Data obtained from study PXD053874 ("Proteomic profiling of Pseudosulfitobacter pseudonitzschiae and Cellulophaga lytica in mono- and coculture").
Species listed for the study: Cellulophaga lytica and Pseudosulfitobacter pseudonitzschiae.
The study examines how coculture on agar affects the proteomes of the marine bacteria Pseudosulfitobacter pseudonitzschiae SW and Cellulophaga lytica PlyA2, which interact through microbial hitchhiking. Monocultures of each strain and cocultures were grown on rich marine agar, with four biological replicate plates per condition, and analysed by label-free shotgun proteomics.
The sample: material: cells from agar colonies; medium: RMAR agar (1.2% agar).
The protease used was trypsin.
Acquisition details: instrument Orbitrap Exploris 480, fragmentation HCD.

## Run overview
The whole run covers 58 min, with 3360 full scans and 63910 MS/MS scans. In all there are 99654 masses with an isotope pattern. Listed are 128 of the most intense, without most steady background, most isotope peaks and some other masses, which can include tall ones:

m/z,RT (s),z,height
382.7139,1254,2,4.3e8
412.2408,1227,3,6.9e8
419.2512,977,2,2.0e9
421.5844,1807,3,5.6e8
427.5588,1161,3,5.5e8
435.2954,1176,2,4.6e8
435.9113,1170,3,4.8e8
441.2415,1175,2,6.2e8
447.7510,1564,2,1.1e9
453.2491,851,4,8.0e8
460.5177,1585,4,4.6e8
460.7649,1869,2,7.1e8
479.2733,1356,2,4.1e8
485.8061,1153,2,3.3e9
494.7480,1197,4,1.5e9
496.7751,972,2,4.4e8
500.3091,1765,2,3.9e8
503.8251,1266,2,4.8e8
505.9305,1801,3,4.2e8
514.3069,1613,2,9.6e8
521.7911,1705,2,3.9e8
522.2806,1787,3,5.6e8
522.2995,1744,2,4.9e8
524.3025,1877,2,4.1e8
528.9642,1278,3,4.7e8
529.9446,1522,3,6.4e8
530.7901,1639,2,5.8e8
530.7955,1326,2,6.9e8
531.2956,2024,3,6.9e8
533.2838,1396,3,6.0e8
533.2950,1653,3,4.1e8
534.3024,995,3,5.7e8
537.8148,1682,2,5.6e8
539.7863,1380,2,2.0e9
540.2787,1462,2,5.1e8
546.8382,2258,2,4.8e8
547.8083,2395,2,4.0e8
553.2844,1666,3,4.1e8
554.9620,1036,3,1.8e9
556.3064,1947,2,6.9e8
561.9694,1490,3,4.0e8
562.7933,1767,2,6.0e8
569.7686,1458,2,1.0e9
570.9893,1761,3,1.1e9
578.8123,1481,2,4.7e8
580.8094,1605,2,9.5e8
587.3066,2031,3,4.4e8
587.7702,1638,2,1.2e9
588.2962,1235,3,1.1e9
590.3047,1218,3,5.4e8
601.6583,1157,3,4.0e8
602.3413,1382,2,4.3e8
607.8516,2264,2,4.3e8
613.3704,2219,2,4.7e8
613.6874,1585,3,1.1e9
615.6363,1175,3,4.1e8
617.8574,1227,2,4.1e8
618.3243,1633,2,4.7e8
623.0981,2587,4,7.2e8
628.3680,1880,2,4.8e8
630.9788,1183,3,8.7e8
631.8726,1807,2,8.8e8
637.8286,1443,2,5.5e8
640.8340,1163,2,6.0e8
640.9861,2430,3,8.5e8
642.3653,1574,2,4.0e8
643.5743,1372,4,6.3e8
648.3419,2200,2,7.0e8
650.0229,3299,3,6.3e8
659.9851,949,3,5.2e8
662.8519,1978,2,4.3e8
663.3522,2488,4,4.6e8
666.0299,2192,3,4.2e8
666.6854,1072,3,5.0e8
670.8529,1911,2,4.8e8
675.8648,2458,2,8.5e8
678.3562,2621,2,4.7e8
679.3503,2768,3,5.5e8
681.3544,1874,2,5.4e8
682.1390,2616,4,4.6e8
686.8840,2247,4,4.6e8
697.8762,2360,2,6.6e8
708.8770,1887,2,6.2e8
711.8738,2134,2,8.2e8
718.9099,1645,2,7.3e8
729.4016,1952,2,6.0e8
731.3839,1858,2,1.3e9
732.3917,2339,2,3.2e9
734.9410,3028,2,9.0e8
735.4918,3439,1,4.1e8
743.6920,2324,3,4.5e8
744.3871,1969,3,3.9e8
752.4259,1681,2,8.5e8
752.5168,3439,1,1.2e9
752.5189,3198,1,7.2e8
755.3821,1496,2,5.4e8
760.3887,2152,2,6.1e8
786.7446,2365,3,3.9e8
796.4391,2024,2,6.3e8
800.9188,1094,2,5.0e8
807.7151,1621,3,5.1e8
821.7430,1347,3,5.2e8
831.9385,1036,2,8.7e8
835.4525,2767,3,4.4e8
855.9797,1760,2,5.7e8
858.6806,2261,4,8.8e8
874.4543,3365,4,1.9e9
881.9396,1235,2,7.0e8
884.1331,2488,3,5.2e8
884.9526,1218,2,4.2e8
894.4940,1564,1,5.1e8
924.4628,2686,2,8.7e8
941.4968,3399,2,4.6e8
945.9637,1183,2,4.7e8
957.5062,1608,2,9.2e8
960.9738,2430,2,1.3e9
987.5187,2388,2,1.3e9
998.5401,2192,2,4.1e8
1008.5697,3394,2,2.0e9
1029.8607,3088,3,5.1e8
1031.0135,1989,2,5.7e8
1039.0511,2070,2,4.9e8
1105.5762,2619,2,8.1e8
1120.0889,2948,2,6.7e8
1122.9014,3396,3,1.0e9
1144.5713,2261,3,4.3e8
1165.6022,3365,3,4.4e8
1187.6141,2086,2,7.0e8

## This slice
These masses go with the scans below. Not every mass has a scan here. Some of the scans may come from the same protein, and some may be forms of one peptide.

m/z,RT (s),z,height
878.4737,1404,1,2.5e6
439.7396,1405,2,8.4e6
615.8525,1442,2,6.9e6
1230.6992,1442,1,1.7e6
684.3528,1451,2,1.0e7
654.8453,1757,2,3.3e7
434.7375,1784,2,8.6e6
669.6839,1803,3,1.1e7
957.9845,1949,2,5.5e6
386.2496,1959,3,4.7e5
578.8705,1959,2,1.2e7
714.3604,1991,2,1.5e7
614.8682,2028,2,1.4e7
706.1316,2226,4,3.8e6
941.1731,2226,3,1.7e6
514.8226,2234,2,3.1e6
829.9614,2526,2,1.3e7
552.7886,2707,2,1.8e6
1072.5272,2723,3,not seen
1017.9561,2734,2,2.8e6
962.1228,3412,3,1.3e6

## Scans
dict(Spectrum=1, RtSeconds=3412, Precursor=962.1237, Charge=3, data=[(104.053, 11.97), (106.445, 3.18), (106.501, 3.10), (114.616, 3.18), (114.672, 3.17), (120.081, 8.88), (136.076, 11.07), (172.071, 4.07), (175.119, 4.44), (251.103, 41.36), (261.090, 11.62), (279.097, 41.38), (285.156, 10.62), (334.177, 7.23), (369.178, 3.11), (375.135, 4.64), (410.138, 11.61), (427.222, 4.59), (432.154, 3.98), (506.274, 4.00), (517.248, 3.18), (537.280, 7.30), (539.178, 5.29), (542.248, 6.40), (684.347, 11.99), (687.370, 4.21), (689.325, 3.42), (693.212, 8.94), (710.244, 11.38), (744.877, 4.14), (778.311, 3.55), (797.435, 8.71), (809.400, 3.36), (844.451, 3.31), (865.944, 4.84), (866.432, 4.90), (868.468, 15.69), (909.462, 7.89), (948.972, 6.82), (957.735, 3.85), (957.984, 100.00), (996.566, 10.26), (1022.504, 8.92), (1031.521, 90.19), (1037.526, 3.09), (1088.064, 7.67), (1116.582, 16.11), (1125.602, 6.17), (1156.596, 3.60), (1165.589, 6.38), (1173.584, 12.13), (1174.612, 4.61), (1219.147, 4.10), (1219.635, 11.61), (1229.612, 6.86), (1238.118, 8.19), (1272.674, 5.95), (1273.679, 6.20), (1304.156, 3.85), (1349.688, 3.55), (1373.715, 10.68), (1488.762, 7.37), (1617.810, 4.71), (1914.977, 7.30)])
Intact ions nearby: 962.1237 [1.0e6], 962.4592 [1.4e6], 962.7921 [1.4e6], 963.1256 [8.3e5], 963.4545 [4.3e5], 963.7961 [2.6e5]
Shortlist:
* DYMENGIFPSLEDTFEKALFNTFR	99%
Source protein: NAD-dependent epimerase/dehydratase (Celly_2635, F0R9V7)
Annotation: M immonium 104.05, F immonium 120.08, Y immonium 136.08, NG internal 172.07, y1 175.12, a2 251.10, b2-H2O 261.09, b2 279.10, NGI internal 285.16, MEN internal 375.14, b3 410.14, PSLE internal 427.22, MENG internal 432.15, y4 537.28, b4 539.18, PSLED internal 542.25, y5 684.35, y11²⁺ 687.37, b6-NH3 693.21, b6 710.24, y12²⁺ 744.88, y6 797.44, y13²⁺ 809.40, y14²⁺ 865.94, y7 868.47, y15²⁺ 909.46, y16-H2O²⁺ 948.97, y16²⁺ 957.98, y8 996.57, y17-H2O²⁺ 1022.50, y17²⁺ 1031.52, y18²⁺ 1088.06, y19²⁺ 1116.58, y9 1125.60, y20²⁺ 1173.58, y21-NH3²⁺ 1229.61, y21²⁺ 1238.12, y10 1272.67, y10 13C 1273.68, y11 1373.72, y12 1488.76, y13 1617.81, y16 1914.98

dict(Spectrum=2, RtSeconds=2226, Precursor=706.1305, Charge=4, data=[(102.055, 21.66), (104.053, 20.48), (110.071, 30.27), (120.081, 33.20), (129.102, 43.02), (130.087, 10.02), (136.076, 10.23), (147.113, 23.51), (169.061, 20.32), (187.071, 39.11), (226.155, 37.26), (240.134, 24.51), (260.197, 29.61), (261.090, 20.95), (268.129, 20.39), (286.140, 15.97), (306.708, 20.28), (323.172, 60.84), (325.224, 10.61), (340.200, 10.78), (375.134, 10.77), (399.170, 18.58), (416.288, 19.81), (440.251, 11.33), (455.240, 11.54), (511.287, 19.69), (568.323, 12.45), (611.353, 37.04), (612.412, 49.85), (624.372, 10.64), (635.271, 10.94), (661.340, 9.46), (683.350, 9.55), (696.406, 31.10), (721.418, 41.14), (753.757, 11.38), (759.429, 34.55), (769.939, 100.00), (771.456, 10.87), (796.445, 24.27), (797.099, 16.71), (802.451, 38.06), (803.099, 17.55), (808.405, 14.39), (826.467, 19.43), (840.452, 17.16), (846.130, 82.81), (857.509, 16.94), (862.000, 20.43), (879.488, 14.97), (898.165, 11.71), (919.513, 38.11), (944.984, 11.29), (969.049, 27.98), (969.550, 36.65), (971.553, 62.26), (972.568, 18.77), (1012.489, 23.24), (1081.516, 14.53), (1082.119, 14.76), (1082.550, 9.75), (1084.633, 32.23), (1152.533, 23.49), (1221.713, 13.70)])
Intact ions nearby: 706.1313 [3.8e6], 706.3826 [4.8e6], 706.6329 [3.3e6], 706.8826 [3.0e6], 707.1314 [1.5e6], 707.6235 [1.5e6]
Shortlist:
* EGVMENPKVDAIFGLHINSGTPVGVIK	99%
Source protein: Amidohydrolase (Celly_2769, F0RB09)
Annotation: a1 102.06, M immonium 104.05, H immonium 110.07, F immonium 120.08, y1-H2O 129.10, y1-NH3 130.09, y1 147.11, b2-H2O 169.06, b2 187.07, PK internal 226.16, y2 260.20, ME internal 261.09, b3-H2O 268.13, b3 286.14, y6²⁺ 306.71, PKV internal 325.22, NPK internal 340.20, MEN internal 375.13, b4-H2O 399.17, y4 416.29, PKVD internal 440.25, FGLH internal 455.24, PKVDA internal 511.29, y12²⁺ 611.35, y6 612.41, PKVDAI internal 624.37, y14²⁺ 696.41, y21³⁺ 721.42, y22³⁺ 759.43, y15²⁺ 769.94, y23³⁺ 802.45, y24³⁺ 846.13, y9 857.51, y17²⁺ 862.00, y26³⁺ 898.17, y18²⁺ 919.51, y19²⁺ 969.05, y19²⁺ 13C 969.55, y10 971.55, y11 1084.63, b11-H2O 1152.53

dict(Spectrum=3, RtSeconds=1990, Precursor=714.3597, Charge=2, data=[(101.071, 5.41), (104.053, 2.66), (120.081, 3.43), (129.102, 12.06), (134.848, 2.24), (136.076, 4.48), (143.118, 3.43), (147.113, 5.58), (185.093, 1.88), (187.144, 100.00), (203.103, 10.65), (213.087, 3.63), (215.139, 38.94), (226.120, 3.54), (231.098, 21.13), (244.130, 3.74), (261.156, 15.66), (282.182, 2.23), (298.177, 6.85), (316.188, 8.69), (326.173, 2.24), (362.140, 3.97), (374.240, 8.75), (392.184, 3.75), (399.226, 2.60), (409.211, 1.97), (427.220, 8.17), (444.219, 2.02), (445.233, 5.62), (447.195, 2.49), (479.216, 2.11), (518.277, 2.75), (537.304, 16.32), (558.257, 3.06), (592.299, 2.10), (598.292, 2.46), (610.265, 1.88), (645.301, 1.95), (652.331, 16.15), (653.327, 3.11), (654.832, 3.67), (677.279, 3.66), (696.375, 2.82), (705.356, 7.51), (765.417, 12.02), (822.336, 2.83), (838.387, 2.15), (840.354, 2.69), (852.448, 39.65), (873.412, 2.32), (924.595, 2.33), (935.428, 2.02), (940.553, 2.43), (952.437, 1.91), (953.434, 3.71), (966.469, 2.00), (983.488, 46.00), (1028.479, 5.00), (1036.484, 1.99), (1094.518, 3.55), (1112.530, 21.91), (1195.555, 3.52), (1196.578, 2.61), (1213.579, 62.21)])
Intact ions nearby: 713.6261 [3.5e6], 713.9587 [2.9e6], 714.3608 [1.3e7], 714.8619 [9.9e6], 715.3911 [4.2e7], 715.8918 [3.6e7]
Shortlist:
* TLTEMSLDYLNK	99%
Source protein: Amidohydrolase (Celly_2769, F0RB09)
Annotation: M immonium 104.05, y1-H2O 129.10, Y immonium 136.08, y1 147.11, a2 187.14, TE-CO internal 203.10, TE-H2O internal 213.09, b2 215.14, TE internal 231.10, y2-NH3 244.13, y2 261.16, b3-H2O 298.18, b3 316.19, TEM internal 362.14, y3 374.24, LDY internal 392.18, b4-H2O 427.22, b4 445.23, MSLD internal 447.20, SLDY internal 479.22, y4 537.30, b5-H2O 558.26, y10-H2O²⁺ 598.29, y5 652.33, y11-H2O²⁺ 654.83, parent-H2O²⁺ 705.36, y6 765.42, y7 852.45, b8-H2O 873.41, y8-NH3 966.47, y8 983.49, y9-H2O 1094.52, y9 1112.53, y10 1213.58

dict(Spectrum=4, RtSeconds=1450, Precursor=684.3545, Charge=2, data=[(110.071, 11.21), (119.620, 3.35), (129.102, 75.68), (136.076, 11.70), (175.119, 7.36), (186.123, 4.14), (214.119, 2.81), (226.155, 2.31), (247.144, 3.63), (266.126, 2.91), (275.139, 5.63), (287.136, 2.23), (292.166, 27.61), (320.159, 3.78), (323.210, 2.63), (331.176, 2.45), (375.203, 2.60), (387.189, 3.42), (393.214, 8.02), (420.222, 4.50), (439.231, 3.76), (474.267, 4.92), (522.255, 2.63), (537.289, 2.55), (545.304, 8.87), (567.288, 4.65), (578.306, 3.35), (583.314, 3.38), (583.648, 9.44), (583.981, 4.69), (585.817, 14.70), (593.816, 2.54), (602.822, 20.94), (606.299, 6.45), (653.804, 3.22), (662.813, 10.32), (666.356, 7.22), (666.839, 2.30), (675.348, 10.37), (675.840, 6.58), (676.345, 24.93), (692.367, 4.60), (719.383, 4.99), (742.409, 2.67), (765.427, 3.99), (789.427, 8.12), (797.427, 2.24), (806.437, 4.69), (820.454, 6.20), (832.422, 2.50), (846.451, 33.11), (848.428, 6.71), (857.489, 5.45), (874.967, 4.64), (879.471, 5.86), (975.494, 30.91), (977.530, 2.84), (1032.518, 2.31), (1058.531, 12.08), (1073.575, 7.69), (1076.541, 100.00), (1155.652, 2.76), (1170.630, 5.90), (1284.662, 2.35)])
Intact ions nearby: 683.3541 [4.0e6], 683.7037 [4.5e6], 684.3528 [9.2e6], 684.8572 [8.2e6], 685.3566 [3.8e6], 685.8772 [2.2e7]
Shortlist:
* YKTEGIMAAVER	99%
Source protein: Amidohydrolase (Celly_2769, F0RB09)
Annotation: Y immonium 136.08, y1 175.12, b2-NH3 275.14, y2-NH3 287.14, b2 292.17, b3-H2O 375.20, b3 393.21, y4 474.27, b4 522.26, y5 545.30, y11-H2O²⁺ 593.82, y11²⁺ 602.82, parent-H2O²⁺ 675.35, parent-NH3²⁺ 675.84, y6 676.35, b6 692.37, y7 789.43, y8 846.45, y9 975.49, y10-H2O 1058.53, y10 1076.54
Probably co-isolated: STIHQVVNPPKELWGTSR (3+, m/z 683.70): y4 420.22, b4 439.23, b5 567.29, y5 606.30, b6 666.36, y6 719.38, b7 765.43, y7 848.43, b8 879.47, b10 1073.58, y10 1170.63

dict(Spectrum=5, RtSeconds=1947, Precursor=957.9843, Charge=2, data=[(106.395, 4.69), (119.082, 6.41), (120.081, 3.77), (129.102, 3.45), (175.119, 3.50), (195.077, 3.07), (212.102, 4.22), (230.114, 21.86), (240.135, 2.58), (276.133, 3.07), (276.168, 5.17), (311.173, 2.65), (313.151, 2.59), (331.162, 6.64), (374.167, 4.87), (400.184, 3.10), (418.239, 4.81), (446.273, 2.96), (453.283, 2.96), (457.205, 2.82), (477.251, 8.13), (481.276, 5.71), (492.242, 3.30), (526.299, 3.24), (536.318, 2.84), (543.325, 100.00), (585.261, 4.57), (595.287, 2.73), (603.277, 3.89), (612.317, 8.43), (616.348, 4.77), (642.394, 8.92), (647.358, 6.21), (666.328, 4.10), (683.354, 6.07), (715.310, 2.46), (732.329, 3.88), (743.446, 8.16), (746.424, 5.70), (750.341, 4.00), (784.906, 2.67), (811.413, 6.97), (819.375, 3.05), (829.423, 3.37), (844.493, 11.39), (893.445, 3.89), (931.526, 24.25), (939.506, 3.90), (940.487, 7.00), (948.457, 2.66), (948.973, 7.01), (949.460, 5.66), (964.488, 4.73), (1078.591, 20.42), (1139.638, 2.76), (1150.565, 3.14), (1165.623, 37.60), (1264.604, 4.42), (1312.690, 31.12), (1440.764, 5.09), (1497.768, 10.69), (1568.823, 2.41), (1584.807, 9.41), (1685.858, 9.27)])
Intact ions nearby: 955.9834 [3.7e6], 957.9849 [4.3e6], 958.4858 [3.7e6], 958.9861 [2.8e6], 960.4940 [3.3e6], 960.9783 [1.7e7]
Shortlist:
* TQTSGQFSFSTTVPGITR	99%
Source protein: NAD-dependent epimerase/dehydratase (Celly_2635, F0R9V7)
Annotation: F immonium 120.08, y1 175.12, b2-H2O 212.10, b2 230.11, QF internal 276.13, y2 276.17, b3-H2O 313.15, b3 331.16, QTSG internal 374.17, b4-H2O 400.18, y4 446.27, b5-H2O 457.21, y5-NH3 526.30, y5 543.33, b6-H2O 585.26, b6 603.28, y6 642.39, b7-H2O 732.33, y7 743.45, b7 750.34, b8-H2O 819.38, y8 844.49, y9 931.53, parent-H2O²⁺ 948.97, parent-NH3²⁺ 949.46, y10 1078.59, y11 1165.62, y12 1312.69, y13 1440.76, y14 1497.77, y15 1584.81, y16 1685.86

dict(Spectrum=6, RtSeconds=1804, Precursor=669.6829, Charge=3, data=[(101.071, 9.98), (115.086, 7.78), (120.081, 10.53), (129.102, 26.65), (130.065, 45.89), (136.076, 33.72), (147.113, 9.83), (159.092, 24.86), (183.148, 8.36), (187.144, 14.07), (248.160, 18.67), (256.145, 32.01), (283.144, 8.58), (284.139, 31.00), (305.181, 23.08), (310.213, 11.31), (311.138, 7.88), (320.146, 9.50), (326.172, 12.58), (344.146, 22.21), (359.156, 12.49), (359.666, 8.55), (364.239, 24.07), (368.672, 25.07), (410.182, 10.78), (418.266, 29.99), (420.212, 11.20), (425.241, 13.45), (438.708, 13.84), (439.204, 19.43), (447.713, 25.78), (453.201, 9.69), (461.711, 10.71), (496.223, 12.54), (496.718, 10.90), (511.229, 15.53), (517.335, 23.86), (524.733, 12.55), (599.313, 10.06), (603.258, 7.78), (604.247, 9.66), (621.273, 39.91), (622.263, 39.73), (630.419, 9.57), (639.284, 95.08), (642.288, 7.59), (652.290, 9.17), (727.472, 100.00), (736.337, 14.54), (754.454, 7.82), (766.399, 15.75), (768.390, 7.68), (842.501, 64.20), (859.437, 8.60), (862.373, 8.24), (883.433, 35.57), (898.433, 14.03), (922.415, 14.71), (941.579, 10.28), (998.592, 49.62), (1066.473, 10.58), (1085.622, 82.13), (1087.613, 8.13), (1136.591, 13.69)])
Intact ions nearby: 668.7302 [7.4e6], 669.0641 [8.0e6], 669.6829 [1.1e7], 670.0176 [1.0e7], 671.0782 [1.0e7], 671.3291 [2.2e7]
Shortlist:
* QTHGSQPWSGVDPIVISAK	99%
Source protein: Amidohydrolase (Celly_2769, F0RB09)
Annotation: a1 101.07, y1-H2O 129.10, y1 147.11, W immonium 159.09, PW-CO internal 256.15, PW internal 284.14, y3 305.18, PIV internal 310.21, b6-H2O²⁺ 311.14, b6²⁺ 320.15, DPI internal 326.17, SGVD internal 359.16, b7-H2O²⁺ 359.67, y7²⁺ 364.24, b7²⁺ 368.67, HGSQ internal 410.18, y4 418.27, VDPI internal 425.24, b8-NH3²⁺ 453.20, b8²⁺ 461.71, b9-H2O²⁺ 496.22, b9-NH3²⁺ 496.72, b5 511.23, y5 517.34, b10-H2O²⁺ 524.73, b6-H2O 621.27, b6-NH3 622.26, y6 630.42, b6 639.28, PWSGVD internal 642.29, y7 727.47, b7 736.34, y8 842.50, b8 922.42, y10 998.59, b10 1066.47, y11 1085.62

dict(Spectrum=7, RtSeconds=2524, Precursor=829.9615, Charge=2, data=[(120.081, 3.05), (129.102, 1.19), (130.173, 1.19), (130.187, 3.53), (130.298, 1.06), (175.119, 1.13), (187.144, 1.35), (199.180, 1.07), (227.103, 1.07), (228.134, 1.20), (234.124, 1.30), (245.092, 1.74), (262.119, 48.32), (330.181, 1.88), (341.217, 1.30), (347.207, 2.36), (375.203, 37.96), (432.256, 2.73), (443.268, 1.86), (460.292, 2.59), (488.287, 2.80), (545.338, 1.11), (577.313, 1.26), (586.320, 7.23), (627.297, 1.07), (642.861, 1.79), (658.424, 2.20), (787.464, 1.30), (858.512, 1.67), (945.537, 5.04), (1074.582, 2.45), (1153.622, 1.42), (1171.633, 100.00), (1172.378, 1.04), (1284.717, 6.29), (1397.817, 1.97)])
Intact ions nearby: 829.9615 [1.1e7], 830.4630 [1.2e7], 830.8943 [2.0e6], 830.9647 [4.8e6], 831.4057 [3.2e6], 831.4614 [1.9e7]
Shortlist:
* FNIIPESAELIGTVR	99%
Source protein: Amidohydrolase (Celly_2769, F0RB09)
Annotation: F immonium 120.08, y1 175.12, PE internal 227.10, NI internal 228.13, a2 234.12, b2-NH3 245.09, b2 262.12, NII internal 341.22, a3 347.21, b3 375.20, y4 432.26, a4 460.29, b4 488.29, y5 545.34, y11-H2O²⁺ 577.31, y11²⁺ 586.32, PESAEL internal 627.30, y12²⁺ 642.86, y6 658.42, y7 787.46, y8 858.51, y9 945.54, y10 1074.58, y11-H2O 1153.62, y11 1171.63, y12 1284.72

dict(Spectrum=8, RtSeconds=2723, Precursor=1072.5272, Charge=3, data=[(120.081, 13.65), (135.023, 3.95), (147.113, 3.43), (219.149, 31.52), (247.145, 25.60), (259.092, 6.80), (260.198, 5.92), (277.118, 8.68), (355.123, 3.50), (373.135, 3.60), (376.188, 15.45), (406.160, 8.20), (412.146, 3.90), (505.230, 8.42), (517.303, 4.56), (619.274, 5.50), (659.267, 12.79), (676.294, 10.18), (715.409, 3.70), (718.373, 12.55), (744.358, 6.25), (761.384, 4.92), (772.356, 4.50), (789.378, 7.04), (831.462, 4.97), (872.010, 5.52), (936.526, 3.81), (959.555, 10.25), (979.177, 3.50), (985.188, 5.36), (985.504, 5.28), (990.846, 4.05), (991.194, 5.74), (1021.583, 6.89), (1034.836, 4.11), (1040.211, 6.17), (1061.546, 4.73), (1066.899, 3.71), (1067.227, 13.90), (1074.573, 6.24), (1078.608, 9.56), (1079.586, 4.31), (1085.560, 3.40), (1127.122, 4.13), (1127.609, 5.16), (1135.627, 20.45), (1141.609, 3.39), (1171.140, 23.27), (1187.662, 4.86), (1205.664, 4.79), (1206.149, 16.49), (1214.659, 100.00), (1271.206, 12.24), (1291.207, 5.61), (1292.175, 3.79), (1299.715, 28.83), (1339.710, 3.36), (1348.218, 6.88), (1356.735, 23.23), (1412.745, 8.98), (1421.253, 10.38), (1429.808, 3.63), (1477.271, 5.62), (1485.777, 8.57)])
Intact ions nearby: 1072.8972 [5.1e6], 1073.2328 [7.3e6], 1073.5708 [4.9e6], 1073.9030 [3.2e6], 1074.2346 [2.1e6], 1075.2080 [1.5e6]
Shortlist: none found

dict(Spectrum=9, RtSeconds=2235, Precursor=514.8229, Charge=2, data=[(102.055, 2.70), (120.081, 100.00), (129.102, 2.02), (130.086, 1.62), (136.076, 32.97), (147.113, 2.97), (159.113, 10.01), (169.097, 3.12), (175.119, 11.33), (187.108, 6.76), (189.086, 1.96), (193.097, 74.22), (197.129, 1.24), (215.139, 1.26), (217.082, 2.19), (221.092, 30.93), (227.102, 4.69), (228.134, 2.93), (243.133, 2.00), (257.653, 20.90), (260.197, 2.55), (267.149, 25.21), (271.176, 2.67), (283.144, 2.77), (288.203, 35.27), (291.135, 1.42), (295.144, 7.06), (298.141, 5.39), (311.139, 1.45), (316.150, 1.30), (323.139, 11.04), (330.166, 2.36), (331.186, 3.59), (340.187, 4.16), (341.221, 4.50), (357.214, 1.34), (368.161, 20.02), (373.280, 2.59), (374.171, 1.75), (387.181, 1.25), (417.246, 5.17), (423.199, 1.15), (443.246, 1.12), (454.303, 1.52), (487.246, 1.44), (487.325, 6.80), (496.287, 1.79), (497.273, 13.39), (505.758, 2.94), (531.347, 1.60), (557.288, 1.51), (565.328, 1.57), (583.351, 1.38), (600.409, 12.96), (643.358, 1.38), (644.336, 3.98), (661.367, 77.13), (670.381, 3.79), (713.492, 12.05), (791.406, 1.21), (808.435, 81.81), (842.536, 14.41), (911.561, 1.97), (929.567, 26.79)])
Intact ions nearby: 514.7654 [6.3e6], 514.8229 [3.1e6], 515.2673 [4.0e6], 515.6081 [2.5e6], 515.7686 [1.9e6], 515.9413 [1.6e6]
Shortlist:
* VSEILNLLK	99%
Source protein: NAD-dependent epimerase/dehydratase (Celly_2635, F0R9V7)
Annotation: E immonium 102.06, y1-H2O 129.10, y1-NH3 130.09, y1 147.11, a2 159.11, b2-H2O 169.10, b2 187.11, y2 260.20, b3-H2O 298.14, b3 316.15, y3 373.28, y4 487.33, y5 600.41, y6 713.49, y7 842.54, y8-H2O 911.56, y8 929.57
Probably co-isolated: GYFFPELR (2+, m/z 514.77): y1 175.12, b2 221.09, y2 288.20, b3 368.16, y3 417.25, y5 661.37, y6 808.44

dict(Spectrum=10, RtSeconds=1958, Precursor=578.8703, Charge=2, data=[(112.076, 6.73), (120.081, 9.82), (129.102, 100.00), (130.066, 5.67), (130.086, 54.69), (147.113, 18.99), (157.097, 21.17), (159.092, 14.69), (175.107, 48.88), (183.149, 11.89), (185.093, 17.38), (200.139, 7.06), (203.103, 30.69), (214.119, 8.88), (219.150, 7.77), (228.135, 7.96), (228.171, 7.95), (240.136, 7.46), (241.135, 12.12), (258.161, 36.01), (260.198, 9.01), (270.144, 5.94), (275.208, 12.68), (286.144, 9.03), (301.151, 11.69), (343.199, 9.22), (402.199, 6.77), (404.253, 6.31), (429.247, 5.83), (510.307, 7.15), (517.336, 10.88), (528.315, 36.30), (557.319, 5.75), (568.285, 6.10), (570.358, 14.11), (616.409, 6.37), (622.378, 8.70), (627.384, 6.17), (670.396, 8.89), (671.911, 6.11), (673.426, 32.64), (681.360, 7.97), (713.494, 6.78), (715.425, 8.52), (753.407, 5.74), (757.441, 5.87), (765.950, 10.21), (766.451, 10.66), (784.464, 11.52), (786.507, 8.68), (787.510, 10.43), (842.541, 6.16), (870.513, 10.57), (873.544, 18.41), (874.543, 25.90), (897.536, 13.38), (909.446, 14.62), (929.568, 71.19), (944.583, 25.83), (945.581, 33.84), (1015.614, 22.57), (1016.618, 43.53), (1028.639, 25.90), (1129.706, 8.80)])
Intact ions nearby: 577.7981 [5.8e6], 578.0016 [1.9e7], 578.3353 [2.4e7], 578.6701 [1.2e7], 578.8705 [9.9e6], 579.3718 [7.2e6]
Relative to scan 9, the neutral mass is about 128.09 Da heavier. The peaks in common include that scan's y1, y2, y6, y7 and y8.
Shortlist:
* KVSEILNLLK	99%
Source protein: NAD-dependent epimerase/dehydratase (Celly_2635, F0R9V7)
Annotation: y1-H2O 129.10, y1-NH3 130.09, y1 147.11, b2 228.17, y2 260.20, parent-NH3²⁺ 570.36, y6 713.49, b7-H2O 766.45, b7 784.46, y7 842.54, b8 897.54, y8 929.57, y9 1028.64
Probably co-isolated: TTTSVNLAASLGVLEKK (3+, m/z 578.00): b2 203.10, y2 275.21, y3 404.25, y4 517.34, y5 616.41, y6 673.43, y7 786.51, y8 873.54, y9 944.58, y10 1015.61

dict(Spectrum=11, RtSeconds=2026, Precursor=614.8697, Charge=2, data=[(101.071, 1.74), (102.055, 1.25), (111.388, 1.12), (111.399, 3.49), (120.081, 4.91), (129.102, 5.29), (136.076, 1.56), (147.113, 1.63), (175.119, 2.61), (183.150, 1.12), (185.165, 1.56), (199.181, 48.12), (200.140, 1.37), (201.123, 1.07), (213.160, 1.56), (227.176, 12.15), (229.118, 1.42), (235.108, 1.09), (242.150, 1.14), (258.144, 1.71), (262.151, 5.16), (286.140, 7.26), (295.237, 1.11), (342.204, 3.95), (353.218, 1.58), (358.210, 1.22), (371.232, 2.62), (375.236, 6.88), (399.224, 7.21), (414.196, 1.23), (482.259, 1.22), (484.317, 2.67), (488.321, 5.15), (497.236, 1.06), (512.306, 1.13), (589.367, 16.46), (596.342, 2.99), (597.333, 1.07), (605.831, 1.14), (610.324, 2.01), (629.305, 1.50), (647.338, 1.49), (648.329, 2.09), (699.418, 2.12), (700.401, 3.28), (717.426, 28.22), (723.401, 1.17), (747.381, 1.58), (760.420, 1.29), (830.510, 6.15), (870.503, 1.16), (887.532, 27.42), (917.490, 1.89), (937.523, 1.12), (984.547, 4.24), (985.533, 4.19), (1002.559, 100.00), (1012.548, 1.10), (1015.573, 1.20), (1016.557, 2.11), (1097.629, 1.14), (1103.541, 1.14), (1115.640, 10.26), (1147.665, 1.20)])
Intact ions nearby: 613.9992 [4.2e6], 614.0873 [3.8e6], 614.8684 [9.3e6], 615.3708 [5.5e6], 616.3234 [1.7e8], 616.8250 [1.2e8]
Shortlist:
* IIDGLQTIISR	99%
Source protein: Amidohydrolase (Celly_2769, F0RB09)
Annotation: Q immonium 101.07, y1 175.12, a2 199.18, IS internal 201.12, b2 227.18, ID internal 229.12, LQ internal 242.15, y2 262.15, IDG internal 286.14, b3 342.20, y3-NH3 358.21, a4 371.23, y3 375.24, b4 399.22, DGLQ internal 414.20, a5 484.32, y4 488.32, b5 512.31, y5 589.37, y6-H2O 699.42, y6-NH3 700.40, y6 717.43, b7-H2O 723.40, y7 830.51, y8-NH3 870.50, y8 887.53, y9-H2O 984.55, y9-NH3 985.53, y9 1002.56, y10-H2O 1097.63, y10 1115.64

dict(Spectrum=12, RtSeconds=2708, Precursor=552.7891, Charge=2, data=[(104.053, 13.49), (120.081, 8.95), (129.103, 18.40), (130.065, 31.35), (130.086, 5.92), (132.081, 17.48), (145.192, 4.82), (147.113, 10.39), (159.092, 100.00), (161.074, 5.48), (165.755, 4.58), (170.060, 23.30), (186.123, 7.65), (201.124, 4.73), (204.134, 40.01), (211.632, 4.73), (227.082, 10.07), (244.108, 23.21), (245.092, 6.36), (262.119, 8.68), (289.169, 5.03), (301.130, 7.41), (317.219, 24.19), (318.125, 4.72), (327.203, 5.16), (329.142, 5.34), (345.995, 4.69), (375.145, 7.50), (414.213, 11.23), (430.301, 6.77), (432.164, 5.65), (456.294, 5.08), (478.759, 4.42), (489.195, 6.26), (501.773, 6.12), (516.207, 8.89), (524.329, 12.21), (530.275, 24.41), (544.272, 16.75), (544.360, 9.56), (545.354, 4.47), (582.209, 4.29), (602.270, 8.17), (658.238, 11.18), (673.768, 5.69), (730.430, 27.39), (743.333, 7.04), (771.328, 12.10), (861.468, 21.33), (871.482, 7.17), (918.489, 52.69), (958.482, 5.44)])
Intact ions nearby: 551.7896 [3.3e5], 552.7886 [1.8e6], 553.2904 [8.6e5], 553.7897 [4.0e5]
Shortlist:
* WGMWNILGK	99%
Source protein: Glycoside hydrolase family 5 (Celly_1225, F0RG87)
Annotation: M immonium 104.05, y1-H2O 129.10, y1-NH3 130.09, y1 147.11, W immonium 159.09, y2-H2O 186.12, y2 204.13, b2 244.11, WN internal 301.13, y3 317.22, b3 375.15, WNI internal 414.21, y4 430.30, GMWN internal 489.20, parent-NH3²⁺ 544.27, b5-NH3 658.24, y6 730.43, b6-NH3 771.33, y7 861.47, y8 918.49

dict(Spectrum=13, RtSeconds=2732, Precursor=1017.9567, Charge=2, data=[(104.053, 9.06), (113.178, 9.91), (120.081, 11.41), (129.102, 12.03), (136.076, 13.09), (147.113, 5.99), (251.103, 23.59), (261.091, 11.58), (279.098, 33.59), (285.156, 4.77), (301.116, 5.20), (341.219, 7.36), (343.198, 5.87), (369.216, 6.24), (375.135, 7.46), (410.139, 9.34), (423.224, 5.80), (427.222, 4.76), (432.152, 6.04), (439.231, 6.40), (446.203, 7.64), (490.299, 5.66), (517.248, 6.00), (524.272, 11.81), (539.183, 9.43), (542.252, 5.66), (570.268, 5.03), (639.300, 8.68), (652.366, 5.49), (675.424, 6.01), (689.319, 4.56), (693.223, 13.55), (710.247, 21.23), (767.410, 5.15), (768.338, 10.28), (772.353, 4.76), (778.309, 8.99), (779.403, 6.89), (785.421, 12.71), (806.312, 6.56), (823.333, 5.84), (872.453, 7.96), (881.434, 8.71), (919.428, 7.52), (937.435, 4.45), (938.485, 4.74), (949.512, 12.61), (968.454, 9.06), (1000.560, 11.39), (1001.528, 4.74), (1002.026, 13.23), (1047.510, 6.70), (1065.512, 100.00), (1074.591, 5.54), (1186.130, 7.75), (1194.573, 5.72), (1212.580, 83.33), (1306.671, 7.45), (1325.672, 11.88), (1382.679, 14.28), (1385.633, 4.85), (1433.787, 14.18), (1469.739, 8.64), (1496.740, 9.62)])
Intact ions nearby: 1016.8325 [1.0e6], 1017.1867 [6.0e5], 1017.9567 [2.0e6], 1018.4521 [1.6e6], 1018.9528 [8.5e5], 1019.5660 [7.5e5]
Compared with scan 1, this peptide measures about 849.45 Da lighter. The peaks in common include that scan's b2, b3, b4 and b6. Shifted by that mass: scan 1's y8 to 147.11 (y1 here), y10 to 423.22 (y3 here), y11 to 524.27 (y4 here), y12 to 639.30 (y5 here), y16 to 1065.51 (y9 here).
Shortlist:
* DYMENGIFPSLEDTFEK	99%
Source protein: NAD-dependent epimerase/dehydratase (Celly_2635, F0R9V7)
Annotation: M immonium 104.05, F immonium 120.08, y1-H2O 129.10, Y immonium 136.08, y1 147.11, a2 251.10, b2-H2O 261.09, b2 279.10, NGI internal 285.16, ENG internal 301.12, MEN internal 375.14, b3 410.14, y3 423.22, PSLE internal 427.22, y4 524.27, b4 539.18, y5 639.30, b6-NH3 693.22, b6 710.25, y6 768.34, b7-NH3 806.31, b7 823.33, y7 881.43, y8 968.45, y9-H2O 1047.51, y9 1065.51, y10-H2O 1194.57, y10 1212.58, y11 1325.67, y12 1382.68, y13 1496.74

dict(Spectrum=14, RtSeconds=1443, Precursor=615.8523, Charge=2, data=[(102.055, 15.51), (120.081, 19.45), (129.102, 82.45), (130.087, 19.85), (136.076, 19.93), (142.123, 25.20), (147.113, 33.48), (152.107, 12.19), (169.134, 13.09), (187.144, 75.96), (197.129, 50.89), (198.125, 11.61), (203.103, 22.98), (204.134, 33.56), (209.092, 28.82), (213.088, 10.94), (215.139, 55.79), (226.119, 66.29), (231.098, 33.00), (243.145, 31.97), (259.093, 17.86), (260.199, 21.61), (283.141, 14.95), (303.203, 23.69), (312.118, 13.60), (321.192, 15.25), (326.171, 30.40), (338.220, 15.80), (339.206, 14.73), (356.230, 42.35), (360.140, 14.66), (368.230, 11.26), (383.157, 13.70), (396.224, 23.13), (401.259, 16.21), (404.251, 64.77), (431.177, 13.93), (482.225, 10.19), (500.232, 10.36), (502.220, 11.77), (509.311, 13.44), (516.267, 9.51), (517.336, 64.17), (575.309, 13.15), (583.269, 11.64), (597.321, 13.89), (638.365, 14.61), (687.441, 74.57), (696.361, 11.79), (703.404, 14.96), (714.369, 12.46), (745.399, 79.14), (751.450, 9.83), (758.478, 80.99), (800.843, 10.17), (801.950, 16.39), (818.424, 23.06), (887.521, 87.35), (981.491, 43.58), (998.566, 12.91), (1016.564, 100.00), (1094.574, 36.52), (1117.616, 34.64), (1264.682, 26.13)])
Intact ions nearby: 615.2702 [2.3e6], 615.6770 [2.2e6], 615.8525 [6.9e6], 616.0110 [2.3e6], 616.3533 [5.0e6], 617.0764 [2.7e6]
Shortlist:
* LTEEAAVITVGK	99%
Source protein: Amidohydrolase (Celly_2769, F0RB09)
Annotation: E immonium 102.06, y1-H2O 129.10, y1-NH3 130.09, y1 147.11, a2 187.14, b2-H2O 197.13, TE-CO internal 203.10, y2 204.13, TE-H2O internal 213.09, b2 215.14, TE internal 231.10, EE internal 259.09, y3 303.20, b3-H2O 326.17, TEE internal 360.14, y4 404.25, TEEA internal 431.18, y5 517.34, y7 687.44, b7-H2O 696.36, b7 714.37, y8 758.48, y9 887.52, y10 1016.56, y11 1117.62
Probably co-isolated: NKLPQGIIYDKADELK (3+, m/z 615.68): b2 243.15, y2 260.20, b3 356.23, b6 638.37, y6 703.40, b7 751.45, y7 818.42, y8 981.49, y9 1094.57, y11 1264.68

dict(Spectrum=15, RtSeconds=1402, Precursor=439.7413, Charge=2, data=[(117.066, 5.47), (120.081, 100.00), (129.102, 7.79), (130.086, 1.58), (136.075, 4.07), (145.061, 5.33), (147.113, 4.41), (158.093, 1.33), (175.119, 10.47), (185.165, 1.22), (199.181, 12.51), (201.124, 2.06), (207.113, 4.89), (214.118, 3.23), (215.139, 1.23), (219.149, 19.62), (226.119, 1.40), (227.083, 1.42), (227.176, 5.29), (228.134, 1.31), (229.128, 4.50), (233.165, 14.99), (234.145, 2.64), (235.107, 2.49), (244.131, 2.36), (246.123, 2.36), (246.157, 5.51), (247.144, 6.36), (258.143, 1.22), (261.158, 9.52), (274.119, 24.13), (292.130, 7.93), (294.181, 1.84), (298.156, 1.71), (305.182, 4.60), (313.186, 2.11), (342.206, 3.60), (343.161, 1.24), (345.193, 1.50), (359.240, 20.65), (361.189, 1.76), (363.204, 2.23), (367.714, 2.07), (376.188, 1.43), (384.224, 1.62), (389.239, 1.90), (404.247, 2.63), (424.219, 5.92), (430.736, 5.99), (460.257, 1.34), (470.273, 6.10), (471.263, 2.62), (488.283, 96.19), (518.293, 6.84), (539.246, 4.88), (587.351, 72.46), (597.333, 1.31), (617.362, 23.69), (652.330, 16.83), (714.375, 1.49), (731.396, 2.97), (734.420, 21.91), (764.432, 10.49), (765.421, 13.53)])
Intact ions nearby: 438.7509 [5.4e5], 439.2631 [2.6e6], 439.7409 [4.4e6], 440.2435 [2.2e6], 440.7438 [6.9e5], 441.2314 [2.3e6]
Shortlist:
* GSFVEIAR	99%
Source protein: NAD-dependent epimerase/dehydratase (Celly_2635, F0R9V7)
Annotation: a2 117.07, F immonium 120.08, b2 145.06, y1-NH3 158.09, y1 175.12, SF-CO internal 207.11, FV-CO internal 219.15, y2-NH3 229.13, SF internal 235.11, y2 246.16, FV internal 247.14, b3-H2O 274.12, b3 292.13, y5²⁺ 294.18, y3 359.24, y6²⁺ 367.71, FVE internal 376.19, parent-H2O²⁺ 430.74, y4-H2O 470.27, y4 488.28, y5 587.35, y6 734.42

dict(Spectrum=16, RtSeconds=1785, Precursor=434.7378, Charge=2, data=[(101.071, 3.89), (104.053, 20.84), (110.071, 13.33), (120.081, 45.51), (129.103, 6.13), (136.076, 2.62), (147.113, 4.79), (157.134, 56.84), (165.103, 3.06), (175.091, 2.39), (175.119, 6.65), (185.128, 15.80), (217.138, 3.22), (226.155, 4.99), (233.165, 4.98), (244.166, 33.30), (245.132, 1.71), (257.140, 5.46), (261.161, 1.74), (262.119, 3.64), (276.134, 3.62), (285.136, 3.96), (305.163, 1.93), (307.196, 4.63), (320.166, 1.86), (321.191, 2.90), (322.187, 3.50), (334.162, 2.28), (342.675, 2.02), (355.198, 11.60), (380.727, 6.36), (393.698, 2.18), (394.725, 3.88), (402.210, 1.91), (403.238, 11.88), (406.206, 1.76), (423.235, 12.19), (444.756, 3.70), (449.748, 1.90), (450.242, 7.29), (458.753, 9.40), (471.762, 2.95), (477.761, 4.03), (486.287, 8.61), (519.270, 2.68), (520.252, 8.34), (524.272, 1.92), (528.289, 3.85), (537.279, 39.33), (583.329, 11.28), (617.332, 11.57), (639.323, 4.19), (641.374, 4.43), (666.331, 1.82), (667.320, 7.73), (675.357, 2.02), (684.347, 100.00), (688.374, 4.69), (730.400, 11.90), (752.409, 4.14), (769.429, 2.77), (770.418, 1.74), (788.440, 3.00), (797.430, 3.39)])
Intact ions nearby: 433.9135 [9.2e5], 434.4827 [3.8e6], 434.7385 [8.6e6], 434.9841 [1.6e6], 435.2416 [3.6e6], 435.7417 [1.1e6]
Against scan 1, this peptide measures about 2015.89 Da lighter. Recurring here: scan 1's y1, y4, y5 and y6.
Shortlist:
* ALFNTFR	99%
Source protein: NAD-dependent epimerase/dehydratase (Celly_2635, F0R9V7)
Annotation: F immonium 120.08, a2 157.13, y1 175.12, b2 185.13, LF-CO internal 233.17, LF internal 261.16, FN internal 262.12, y2-NH3 305.16, y2 322.19, y5-NH3²⁺ 334.16, y5²⁺ 342.68, y3-NH3 406.21, y3 423.24, y4-H2O 519.27, y4-NH3 520.25, y4 537.28, y5-H2O 666.33, y5-NH3 667.32, y5 684.35, y6 797.43

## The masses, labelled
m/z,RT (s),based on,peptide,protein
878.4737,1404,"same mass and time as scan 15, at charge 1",GSFVEIAR,NAD-dependent epimerase/dehydratase (F0R9V7)
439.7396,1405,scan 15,GSFVEIAR,NAD-dependent epimerase/dehydratase (F0R9V7)
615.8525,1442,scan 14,LTEEAAVITVGK,Amidohydrolase (F0RB09)
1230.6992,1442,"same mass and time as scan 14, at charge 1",LTEEAAVITVGK,Amidohydrolase (F0RB09)
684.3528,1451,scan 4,YKTEGIMAAVER,Amidohydrolase (F0RB09)
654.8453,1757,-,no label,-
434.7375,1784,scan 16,ALFNTFR,NAD-dependent epimerase/dehydratase (F0R9V7)
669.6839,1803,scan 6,QTHGSQPWSGVDPIVISAK,Amidohydrolase (F0RB09)
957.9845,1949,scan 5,TQTSGQFSFSTTVPGITR,NAD-dependent epimerase/dehydratase (F0R9V7)
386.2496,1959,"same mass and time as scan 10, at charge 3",KVSEILNLLK,NAD-dependent epimerase/dehydratase (F0R9V7)
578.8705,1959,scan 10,KVSEILNLLK,NAD-dependent epimerase/dehydratase (F0R9V7)
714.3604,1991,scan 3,TLTEMSLDYLNK,Amidohydrolase (F0RB09)
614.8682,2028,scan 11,IIDGLQTIISR,Amidohydrolase (F0RB09)
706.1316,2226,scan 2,EGVMENPKVDAIFGLHINSGTPVGVIK,Amidohydrolase (F0RB09)
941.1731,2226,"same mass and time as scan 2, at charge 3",EGVMENPKVDAIFGLHINSGTPVGVIK,Amidohydrolase (F0RB09)
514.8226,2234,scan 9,VSEILNLLK,NAD-dependent epimerase/dehydratase (F0R9V7)
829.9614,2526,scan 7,FNIIPESAELIGTVR,Amidohydrolase (F0RB09)
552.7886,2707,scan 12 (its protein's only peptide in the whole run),WGMWNILGK,Glycoside hydrolase family 5 (F0RG87) (rests on one peptide)
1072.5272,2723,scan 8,no label,-
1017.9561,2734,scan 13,DYMENGIFPSLEDTFEK,NAD-dependent epimerase/dehydratase (F0R9V7)
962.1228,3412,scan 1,DYMENGIFPSLEDTFEKALFNTFR,NAD-dependent epimerase/dehydratase (F0R9V7)

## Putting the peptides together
- Scans 1, 5, 9, 10, 13, 15 and 16: 7 peptides of NAD-dependent epimerase/dehydratase (Celly_2635, F0R9V7). These scans cover residues 212-221, 226-249 and 269-294 of its 378 residues.
- Scans 2, 3, 4, 6, 7, 11 and 14: 7 peptides of Amidohydrolase (Celly_2769, F0RB09). These scans cover residues 183-221, 230-259, 263-274, 281-295 and 415-426 of its 426 residues.